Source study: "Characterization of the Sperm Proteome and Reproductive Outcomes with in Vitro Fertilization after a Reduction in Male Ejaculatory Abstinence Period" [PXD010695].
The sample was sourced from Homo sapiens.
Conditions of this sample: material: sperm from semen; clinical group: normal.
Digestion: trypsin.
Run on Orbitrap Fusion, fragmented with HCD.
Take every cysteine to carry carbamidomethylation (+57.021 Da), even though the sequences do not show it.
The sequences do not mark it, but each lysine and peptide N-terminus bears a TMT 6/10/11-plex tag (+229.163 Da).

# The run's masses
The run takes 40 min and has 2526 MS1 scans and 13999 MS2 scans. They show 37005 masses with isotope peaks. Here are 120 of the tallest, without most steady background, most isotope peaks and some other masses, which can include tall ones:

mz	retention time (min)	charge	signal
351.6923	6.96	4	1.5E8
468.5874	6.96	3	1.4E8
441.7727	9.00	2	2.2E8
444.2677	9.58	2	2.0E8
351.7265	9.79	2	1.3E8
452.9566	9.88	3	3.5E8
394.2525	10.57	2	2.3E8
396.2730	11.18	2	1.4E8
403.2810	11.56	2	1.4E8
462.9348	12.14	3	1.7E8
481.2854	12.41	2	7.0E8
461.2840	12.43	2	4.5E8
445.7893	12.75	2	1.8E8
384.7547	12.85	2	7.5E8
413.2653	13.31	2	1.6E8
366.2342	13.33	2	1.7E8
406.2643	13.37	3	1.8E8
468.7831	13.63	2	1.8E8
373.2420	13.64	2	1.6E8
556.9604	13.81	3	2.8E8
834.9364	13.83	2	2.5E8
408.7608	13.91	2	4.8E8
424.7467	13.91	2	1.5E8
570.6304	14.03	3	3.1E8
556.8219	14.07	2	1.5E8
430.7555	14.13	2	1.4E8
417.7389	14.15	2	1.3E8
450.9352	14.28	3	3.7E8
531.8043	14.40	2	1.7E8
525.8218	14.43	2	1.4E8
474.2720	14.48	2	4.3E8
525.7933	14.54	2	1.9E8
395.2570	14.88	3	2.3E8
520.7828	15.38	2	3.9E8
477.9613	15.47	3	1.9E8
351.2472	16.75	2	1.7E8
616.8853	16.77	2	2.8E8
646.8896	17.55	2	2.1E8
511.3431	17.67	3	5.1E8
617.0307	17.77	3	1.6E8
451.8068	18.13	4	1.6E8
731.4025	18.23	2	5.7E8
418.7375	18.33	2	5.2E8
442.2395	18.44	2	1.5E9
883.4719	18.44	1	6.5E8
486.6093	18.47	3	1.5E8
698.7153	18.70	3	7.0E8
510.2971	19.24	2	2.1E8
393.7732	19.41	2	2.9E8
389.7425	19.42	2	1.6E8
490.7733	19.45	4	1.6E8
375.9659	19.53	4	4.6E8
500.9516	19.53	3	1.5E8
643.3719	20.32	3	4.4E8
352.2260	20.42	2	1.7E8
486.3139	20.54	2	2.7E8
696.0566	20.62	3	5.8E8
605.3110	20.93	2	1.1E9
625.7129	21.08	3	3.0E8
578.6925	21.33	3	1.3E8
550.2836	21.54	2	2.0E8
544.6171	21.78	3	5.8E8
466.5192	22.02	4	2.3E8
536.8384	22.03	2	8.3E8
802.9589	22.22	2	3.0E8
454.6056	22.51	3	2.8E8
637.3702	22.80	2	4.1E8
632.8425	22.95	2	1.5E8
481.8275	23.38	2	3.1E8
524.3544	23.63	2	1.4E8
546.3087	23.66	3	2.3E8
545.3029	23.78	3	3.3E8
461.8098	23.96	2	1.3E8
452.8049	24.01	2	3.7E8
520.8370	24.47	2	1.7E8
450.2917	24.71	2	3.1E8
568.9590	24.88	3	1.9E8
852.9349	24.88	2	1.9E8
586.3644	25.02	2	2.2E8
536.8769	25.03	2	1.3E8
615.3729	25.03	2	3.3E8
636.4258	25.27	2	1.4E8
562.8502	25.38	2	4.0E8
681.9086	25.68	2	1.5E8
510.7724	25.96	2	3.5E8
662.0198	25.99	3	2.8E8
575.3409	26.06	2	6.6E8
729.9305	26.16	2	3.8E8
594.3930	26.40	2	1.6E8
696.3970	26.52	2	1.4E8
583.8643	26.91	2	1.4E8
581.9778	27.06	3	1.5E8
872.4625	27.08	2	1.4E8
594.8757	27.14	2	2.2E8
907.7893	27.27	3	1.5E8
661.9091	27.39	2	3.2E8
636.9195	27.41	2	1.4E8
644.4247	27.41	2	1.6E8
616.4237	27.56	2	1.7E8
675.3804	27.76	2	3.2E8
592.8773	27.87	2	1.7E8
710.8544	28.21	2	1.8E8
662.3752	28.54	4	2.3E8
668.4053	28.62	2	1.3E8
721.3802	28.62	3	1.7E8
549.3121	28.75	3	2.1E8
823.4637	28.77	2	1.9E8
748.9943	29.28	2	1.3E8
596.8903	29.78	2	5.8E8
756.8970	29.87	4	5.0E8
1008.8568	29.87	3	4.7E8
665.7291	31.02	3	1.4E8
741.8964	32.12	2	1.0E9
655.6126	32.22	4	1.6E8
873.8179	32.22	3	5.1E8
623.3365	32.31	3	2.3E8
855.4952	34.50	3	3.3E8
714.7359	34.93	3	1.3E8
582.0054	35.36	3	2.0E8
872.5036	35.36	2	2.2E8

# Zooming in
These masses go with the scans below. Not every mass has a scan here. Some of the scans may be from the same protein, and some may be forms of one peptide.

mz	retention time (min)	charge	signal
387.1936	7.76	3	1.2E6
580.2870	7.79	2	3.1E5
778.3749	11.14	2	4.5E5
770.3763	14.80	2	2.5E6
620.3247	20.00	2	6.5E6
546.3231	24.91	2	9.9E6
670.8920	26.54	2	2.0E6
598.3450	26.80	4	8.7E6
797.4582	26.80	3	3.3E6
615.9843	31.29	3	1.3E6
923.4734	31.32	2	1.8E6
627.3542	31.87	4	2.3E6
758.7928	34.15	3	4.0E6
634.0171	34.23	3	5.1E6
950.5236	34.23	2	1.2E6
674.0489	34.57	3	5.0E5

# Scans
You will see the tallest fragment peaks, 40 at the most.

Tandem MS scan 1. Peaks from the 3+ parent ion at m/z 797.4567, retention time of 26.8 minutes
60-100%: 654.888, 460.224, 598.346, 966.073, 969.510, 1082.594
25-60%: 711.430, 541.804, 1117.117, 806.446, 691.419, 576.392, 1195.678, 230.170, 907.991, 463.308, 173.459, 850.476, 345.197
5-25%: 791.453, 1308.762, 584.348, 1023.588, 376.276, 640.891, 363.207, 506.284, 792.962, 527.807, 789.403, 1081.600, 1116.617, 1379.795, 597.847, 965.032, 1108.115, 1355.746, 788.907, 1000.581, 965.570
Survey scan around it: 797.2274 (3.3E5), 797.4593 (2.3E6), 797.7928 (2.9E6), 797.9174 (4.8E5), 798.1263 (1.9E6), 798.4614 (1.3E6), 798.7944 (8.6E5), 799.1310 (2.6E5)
Peptide: DN[Deamidated]GKHALIIYDDLSK
Reliability: 0.99
Also possible: -
Fragment ions:
* 654.888 = b8++
* 460.224 = b2
* 598.346 = b7++
* 966.073 = y13++
* 969.510 = y6
* 1082.594 = b6
* 711.430 = b9++
* 541.804 = b6++
* 806.446 = y5
* 691.419 = y4
* 576.392 = y3
* 1195.678 = b7
* 230.170 = whole tag
* 907.991 = b12++
* 463.308 = y2
* 850.476 = b11++
* 345.197 = b1
* 791.453 = precursor-H2O+++
* 1308.762 = b8
* 1023.588 = y14++
* 376.276 = y1
* 506.284 = b5++
* 792.962 = b10++
* 1379.795 = y10

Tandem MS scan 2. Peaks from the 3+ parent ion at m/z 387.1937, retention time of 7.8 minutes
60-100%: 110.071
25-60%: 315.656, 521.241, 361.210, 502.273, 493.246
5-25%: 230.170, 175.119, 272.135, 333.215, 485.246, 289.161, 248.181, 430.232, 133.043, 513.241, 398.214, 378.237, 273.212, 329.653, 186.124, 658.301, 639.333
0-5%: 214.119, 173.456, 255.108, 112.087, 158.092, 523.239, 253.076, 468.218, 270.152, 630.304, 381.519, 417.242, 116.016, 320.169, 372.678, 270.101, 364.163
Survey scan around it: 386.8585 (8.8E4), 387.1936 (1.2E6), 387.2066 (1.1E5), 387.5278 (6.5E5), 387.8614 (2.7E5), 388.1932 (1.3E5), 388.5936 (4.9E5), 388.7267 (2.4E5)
Peptide: MCHNVNR
Reliability: 0.98
Also possible: -
Fragment ions:
* 110.071 = imm(H)
* 521.241 = b2
* 361.210 = b1
* 502.273 = y4
* 493.246 = a2
* 230.170 = whole tag
* 175.119 = y1
* 272.135 = y2-NH3
* 333.215 = a1
* 485.246 = y4-NH3
* 289.161 = y2
* 133.043 = imm(C(cam))
* 329.653 = b3++
* 186.124 = int(NV-CO)
* 658.301 = b3
* 639.333 = y5
* 214.119 = int(NV)
* 112.087 = imm(R-NH3)
* 158.092 = y1-NH3
* 630.304 = a3
* 381.519 = precursor-NH3+++
* 320.169 = y5++

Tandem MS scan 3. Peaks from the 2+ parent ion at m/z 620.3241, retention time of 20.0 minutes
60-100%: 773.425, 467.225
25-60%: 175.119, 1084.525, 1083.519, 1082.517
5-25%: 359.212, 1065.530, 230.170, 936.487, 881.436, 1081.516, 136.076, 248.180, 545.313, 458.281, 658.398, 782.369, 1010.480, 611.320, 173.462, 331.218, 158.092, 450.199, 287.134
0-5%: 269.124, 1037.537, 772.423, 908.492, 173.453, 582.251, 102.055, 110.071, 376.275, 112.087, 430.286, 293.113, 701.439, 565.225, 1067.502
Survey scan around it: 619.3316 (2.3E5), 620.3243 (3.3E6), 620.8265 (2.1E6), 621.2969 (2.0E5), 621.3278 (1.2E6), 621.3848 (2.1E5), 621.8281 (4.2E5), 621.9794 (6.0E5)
Peptide: EVSLDYER
Reliability: 0.99
Also possible: -
Fragment ions:
* 773.425 = b5
* 467.225 = y3
* 175.119 = y1
* 359.212 = b1
* 1065.530 = b7
* 230.170 = whole tag
* 936.487 = b6
* 881.436 = y7
* 136.076 = imm(Y)
* 545.313 = b3
* 458.281 = b2
* 658.398 = b4
* 782.369 = y6
* 611.320 = precursor-H2O++
* 331.218 = a1
* 158.092 = y1-NH3
* 450.199 = y3-NH3
* 287.134 = y2-NH3
* 1037.537 = a7
* 908.492 = a6
* 582.251 = y4
* 102.055 = imm(E)
* 112.087 = imm(R-NH3)
* 430.286 = a2
* 293.113 = int(YE)
* 565.225 = y4-NH3

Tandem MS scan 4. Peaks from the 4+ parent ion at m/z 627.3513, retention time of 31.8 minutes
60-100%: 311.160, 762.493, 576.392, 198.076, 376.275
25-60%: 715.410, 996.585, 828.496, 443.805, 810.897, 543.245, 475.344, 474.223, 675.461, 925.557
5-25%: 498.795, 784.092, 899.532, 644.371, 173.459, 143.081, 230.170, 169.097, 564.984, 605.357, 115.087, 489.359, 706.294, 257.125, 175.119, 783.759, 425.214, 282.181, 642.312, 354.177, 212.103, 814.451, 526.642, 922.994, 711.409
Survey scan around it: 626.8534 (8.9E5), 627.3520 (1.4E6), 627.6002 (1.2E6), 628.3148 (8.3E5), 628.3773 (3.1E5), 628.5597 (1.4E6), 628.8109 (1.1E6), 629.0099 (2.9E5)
Peptide: LVNEEDRSWFDQLLKR
Reliability: 0.90
Also possible: -
Fragment ions:
* 443.805 = y5++
* 810.897 = b11++
* 230.170 = whole tag
* 564.984 = y11+++
* 175.119 = y1
* 814.451 = b5
* 526.642 = y10+++
* 711.409 = y9++

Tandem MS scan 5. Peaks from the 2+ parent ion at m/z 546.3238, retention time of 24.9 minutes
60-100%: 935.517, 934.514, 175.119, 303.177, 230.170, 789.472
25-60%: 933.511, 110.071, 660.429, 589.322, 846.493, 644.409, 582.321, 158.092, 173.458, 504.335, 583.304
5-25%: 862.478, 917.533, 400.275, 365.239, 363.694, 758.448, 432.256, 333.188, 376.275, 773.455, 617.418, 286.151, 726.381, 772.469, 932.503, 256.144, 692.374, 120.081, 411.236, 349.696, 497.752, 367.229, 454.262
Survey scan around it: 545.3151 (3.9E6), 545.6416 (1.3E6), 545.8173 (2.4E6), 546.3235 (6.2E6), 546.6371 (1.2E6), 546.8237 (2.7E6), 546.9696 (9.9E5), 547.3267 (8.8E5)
Peptide: GLFLEGAR
Reliability: 0.95
Also possible: -
Fragment ions:
* 175.119 = y1
* 303.177 = y3
* 230.170 = whole tag
* 789.472 = b5
* 660.429 = b4
* 846.493 = b6
* 158.092 = y1-NH3
* 917.533 = b7
* 400.275 = b2
* 286.151 = y3-NH3
* 692.374 = y6
* 120.081 = imm(F)

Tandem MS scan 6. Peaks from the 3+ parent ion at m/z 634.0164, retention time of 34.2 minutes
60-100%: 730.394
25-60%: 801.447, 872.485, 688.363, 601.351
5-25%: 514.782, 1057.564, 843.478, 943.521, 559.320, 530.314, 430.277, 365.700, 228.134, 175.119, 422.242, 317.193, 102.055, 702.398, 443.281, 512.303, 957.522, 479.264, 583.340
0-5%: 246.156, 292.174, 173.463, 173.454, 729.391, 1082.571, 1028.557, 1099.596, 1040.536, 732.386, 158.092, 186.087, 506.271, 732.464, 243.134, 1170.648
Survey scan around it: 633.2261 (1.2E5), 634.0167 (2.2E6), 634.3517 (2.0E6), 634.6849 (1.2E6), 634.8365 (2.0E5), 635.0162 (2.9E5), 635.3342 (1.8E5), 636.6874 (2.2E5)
Peptide: AAASAELNAALEELAAR
Reliability: 0.99
Also possible: -
Fragment ions:
* 730.394 = b6
* 801.447 = y7
* 872.485 = y8
* 688.363 = y6
* 601.351 = b5
* 1057.564 = y10
* 843.478 = b7
* 943.521 = y9
* 559.320 = y5
* 530.314 = b4
* 430.277 = y4
* 228.134 = int(LN)
* 175.119 = y1
* 317.193 = y3
* 102.055 = imm(E)
* 702.398 = a6
* 443.281 = b3
* 512.303 = b4-H2O
* 957.522 = b8
* 583.340 = b5-H2O
* 246.156 = y2
* 729.391 = y14++
* 1082.571 = b10-NH3
* 1028.557 = b9
* 1099.596 = b10
* 1040.536 = y10-NH3
* 158.092 = y1-NH3
* 186.087 = int(NA)
* 243.134 = int(EL)
* 1170.648 = y11

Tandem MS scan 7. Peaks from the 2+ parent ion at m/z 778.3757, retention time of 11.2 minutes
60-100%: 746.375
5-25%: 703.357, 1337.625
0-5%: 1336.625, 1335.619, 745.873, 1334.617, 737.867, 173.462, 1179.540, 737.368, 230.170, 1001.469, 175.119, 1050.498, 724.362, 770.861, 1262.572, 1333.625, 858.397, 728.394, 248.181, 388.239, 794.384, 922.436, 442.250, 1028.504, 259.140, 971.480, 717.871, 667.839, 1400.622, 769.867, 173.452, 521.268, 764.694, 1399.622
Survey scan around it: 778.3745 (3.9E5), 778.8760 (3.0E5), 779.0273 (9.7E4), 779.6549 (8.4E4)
Peptide: M[Oxidation]EQQCIGSTTR
Reliability: 0.90
Also possible: -
Fragment ions:
* 746.375 = precursor-CH4SO++
* 1179.540 = b8
* 230.170 = whole tag
* 175.119 = y1
* 1050.498 = y9
* 1262.572 = b9-H2O
* 858.397 = b5-CH4SO
* 794.384 = y7
* 922.436 = y8
* 442.250 = b2-CH4SO
* 1028.504 = b7-CH4SO
* 259.140 = y2-NH3
* 971.480 = b6-CH4SO
* 769.867 = precursor-NH3++
* 521.268 = y5

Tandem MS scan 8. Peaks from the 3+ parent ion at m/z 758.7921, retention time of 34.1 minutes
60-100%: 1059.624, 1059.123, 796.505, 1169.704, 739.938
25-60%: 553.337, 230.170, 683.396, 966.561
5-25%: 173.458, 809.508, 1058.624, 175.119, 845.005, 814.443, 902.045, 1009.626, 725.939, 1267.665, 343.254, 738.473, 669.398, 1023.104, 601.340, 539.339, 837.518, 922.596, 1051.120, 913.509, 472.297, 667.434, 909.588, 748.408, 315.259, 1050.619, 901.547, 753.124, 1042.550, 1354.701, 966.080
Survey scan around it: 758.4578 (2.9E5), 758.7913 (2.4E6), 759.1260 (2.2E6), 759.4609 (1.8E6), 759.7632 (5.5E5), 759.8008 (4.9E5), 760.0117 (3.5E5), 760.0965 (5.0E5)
Peptide: IEEFKPYIPLIQGLR
Reliability: 0.99
Also possible: -
Fragment ions:
* 796.505 = y7
* 1169.704 = y10
* 739.938 = b8++
* 553.337 = b5++
* 230.170 = whole tag
* 683.396 = b7++
* 966.561 = y14++
* 175.119 = y1
* 845.005 = b10++
* 902.045 = y13++
* 343.254 = b1
* 601.340 = b3
* 837.518 = y12++
* 472.297 = b2
* 909.588 = y8
* 748.408 = b4
* 315.259 = a1
* 901.547 = b11++
* 753.124 = precursor-NH3+++

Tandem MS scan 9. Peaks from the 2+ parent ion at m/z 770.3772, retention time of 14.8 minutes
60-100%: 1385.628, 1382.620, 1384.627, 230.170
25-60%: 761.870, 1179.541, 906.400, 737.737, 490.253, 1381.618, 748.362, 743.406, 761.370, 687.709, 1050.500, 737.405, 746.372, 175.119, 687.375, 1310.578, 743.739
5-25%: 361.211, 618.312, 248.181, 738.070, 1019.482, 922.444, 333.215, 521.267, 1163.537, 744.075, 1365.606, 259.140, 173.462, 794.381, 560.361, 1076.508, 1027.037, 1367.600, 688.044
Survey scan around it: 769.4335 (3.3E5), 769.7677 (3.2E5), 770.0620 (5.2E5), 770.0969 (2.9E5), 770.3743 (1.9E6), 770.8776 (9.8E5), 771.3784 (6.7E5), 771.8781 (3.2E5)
Relative to scan 7, the neutral mass is about 16.00 Da lighter. Shared peaks include that scan's y1, y5, y7, y8 and y9. Shifted by that mass: that scan's b8 to 1163.537.
Peptide: MEQQCIGSTTR
Reliability: 0.99
Also possible: -
Fragment ions:
* 230.170 = whole tag
* 761.870 = precursor-NH3++
* 1179.541 = y10
* 906.400 = b5
* 490.253 = b2
* 761.370 = precursor-H2O++
* 1050.500 = y9
* 746.372 = b4
* 175.119 = y1
* 361.211 = b1
* 618.312 = b3
* 1019.482 = b6
* 922.444 = y8
* 333.215 = a1
* 521.267 = y5
* 1163.537 = b8
* 259.140 = y2-NH3
* 794.381 = y7
* 1076.508 = b7

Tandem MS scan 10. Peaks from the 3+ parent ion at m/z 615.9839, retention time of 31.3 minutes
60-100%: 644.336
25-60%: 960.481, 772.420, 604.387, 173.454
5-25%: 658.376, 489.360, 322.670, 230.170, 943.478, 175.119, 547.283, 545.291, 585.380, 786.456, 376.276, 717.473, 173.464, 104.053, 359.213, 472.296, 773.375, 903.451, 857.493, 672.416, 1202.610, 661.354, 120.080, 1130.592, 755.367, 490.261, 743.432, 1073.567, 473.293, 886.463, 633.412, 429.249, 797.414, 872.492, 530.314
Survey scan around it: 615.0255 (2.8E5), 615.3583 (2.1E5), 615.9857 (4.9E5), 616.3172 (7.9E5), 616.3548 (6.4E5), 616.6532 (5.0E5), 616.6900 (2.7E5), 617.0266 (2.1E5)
Peptide: EWINMGLEPGSLDR
Reliability: 0.99
Also possible: -
Fragment ions:
* 644.336 = y6
* 960.481 = b6
* 772.420 = b4
* 658.376 = b3
* 322.670 = y6++
* 230.170 = whole tag
* 943.478 = y9
* 175.119 = y1
* 547.283 = y5
* 545.291 = b2
* 104.053 = imm(M)
* 359.213 = b1
* 773.375 = y7
* 903.451 = b5
* 1202.610 = b8
* 755.367 = y7-H2O
* 490.261 = y4
* 1073.567 = b7
* 886.463 = y8

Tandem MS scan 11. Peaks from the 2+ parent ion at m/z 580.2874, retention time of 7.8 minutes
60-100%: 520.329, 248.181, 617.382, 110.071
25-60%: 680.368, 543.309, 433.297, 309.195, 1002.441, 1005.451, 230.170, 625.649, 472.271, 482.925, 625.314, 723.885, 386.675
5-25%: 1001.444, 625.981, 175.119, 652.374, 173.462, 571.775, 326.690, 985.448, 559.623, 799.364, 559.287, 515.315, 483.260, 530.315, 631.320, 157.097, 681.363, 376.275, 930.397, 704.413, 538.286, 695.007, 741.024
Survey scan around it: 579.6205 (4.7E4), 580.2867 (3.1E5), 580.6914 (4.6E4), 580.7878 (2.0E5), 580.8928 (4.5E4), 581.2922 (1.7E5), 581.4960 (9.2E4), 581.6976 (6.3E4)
Peptide: MCHNVNR
Reliability: 0.90
Also possible: -
Fragment ions:
* 110.071 = imm(H)
* 230.170 = whole tag
* 386.675 = b4++
* 175.119 = y1
* 571.775 = precursor-NH3++
* 985.448 = b6
* 799.364 = y6

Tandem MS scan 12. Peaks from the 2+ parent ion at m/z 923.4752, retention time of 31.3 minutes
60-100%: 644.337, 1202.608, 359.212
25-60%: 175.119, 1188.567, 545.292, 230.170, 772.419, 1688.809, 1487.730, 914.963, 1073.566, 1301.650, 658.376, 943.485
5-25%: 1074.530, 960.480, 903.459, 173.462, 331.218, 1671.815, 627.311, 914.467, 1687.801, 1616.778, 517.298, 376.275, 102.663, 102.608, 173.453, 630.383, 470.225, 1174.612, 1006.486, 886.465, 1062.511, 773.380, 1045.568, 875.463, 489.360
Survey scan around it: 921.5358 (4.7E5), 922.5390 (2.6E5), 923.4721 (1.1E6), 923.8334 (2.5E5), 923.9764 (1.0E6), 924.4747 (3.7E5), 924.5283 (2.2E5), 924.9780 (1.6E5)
Same neutral mass as scan 10, at another charge and at about the same time. The peaks in common include that scan's b6, b7, b8, y1, y6, y7, y8 and y9.
Peptide: EWINMGLEPGSLDR
Reliability: 0.99
Also possible: -
Fragment ions:
* 644.337 = y6
* 1202.608 = b8
* 359.212 = b1
* 175.119 = y1
* 1188.567 = y11
* 545.292 = b2
* 230.170 = whole tag
* 772.419 = b4
* 1487.730 = y13
* 914.963 = precursor-NH3++
* 1073.566 = b7
* 1301.650 = y12
* 658.376 = b3
* 943.485 = y9
* 1074.530 = y10
* 960.480 = b6
* 903.459 = b5
* 331.218 = a1
* 1671.815 = b13
* 627.311 = y6-NH3
* 914.467 = precursor-H2O++
* 517.298 = a2
* 630.383 = a3
* 470.225 = int(PGSLD)
* 1174.612 = a8
* 886.465 = y8
* 773.380 = y7
* 1045.568 = a7
* 875.463 = a5

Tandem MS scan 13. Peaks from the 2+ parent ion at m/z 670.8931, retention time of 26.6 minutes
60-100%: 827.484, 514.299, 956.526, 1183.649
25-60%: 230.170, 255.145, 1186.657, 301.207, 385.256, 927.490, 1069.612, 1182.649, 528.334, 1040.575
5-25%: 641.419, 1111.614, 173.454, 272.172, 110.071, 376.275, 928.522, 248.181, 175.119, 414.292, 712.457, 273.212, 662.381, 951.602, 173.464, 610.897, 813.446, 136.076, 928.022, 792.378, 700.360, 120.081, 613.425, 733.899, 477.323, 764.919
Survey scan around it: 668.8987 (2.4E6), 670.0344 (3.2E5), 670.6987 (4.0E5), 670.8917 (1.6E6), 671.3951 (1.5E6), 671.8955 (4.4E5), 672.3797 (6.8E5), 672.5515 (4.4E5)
Peptide: AINIADELPR
Reliability: 0.99
Also possible: -
Fragment ions:
* 827.484 = b6
* 514.299 = y4
* 956.526 = b7
* 230.170 = whole tag
* 255.145 = y2-NH3
* 301.207 = b1
* 385.256 = y3
* 927.490 = y8
* 1069.612 = b8
* 528.334 = b3
* 1040.575 = y9
* 641.419 = b4
* 272.172 = y2
* 175.119 = y1
* 414.292 = b2
* 712.457 = b5
* 273.212 = a1
* 662.381 = precursor-NH3++
* 813.446 = y7
* 700.360 = y6
* 613.425 = a4

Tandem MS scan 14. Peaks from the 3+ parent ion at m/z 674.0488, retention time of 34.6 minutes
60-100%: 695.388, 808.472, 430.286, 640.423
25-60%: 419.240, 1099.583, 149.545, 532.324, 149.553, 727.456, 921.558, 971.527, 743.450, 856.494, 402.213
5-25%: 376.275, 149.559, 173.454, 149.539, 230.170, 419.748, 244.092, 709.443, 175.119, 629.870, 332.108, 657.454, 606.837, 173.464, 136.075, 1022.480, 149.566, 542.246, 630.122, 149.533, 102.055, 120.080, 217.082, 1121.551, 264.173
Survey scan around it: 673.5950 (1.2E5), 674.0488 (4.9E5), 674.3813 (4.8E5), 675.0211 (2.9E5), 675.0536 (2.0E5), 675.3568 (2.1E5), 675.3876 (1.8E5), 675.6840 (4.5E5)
Peptide: LREVEDGIATMQAK via the M+1 peak
Reliability: 0.50
Also possible: -
Fragment ions:
* 430.286 = y2-NH3
* 727.456 = b4
* 971.527 = b6
* 856.494 = b5
* 376.275 = y1
* 230.170 = whole tag
* 419.748 = b5-H2O++
* 709.443 = b4-H2O
* 606.837 = b9++
* 102.055 = imm(E)

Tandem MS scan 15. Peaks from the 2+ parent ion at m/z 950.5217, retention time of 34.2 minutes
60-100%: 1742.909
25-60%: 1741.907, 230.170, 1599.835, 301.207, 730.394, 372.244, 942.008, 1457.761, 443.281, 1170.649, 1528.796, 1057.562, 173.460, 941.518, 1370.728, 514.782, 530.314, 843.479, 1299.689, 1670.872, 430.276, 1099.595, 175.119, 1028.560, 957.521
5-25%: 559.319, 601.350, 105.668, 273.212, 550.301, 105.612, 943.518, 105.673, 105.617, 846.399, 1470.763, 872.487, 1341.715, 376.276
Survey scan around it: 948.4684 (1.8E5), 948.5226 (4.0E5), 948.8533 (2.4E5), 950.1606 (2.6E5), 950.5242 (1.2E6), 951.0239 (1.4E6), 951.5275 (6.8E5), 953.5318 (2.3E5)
Same neutral mass as scan 6, at another charge and at about the same time. Shared peaks include that scan's b10, y1, y4, y5, y8, y9, y10 and y11.
Peptide: AAASAELNAALEELAAR
Reliability: 0.99
Also possible: -
Fragment ions:
* 230.170 = whole tag
* 1599.835 = y16
* 301.207 = b1
* 730.394 = b6
* 372.244 = b2
* 942.008 = precursor-NH3++
* 1457.761 = y14
* 443.281 = b3
* 1170.649 = y11
* 1528.796 = y15
* 1057.562 = y10
* 941.518 = precursor-H2O++
* 1370.728 = y13
* 530.314 = b4
* 843.479 = b7
* 1299.689 = y12
* 430.276 = y4
* 1099.595 = b10
* 175.119 = y1
* 1028.560 = b9
* 957.521 = b8
* 559.319 = y5
* 601.350 = b5
* 273.212 = a1
* 943.518 = y9
* 1470.763 = b13
* 872.487 = y8
* 1341.715 = b12

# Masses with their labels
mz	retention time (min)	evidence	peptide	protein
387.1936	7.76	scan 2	MCHNVNR	GMPS
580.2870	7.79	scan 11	MCHNVNR	GMPS
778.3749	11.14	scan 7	M[Oxidation]EQQCIGSTTR	DNAH1
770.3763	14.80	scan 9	MEQQCIGSTTR	DNAH1
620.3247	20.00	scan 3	EVSLDYER	DNAH1
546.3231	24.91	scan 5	GLFLEGAR	DNAH1 (or a close relative)
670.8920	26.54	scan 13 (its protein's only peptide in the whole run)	AINIADELPR	ABHD11 (rests on one peptide)
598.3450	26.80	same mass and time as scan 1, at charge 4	DN[Deamidated]GKHALIIYDDLSK	ATP5F1A
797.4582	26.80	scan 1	DN[Deamidated]GKHALIIYDDLSK	ATP5F1A
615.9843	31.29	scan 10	EWINMGLEPGSLDR	DNAH1
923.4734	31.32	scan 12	EWINMGLEPGSLDR	DNAH1
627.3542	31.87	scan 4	LVNEEDRSWFDQLLKR	DNAH1
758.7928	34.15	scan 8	IEEFKPYIPLIQGLR	DNAH1
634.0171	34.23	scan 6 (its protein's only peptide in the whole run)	AAASAELNAALEELAAR	FBXL8 (rests on one peptide)
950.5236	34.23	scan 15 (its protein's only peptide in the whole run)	AAASAELNAALEELAAR	FBXL8 (rests on one peptide)
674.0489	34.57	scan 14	LREVEDGIATMQAK via the M+1 peak (uncertain)	DNAH1, if the peptide is right

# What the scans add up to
- Scans 3, 4, 5, 7, 8, 9, 10 and 12: 6 peptides of Dynein axonemal heavy chain 1 (DNAH1, Q9P2D7). These scans cover residues 149-159, 260-273, 440-447, 1088-1102, 2480-2495 and 4168-4175 of its 4265 residues. 1 of the peptides could also come from a close relative. Scan 14 may belong here too.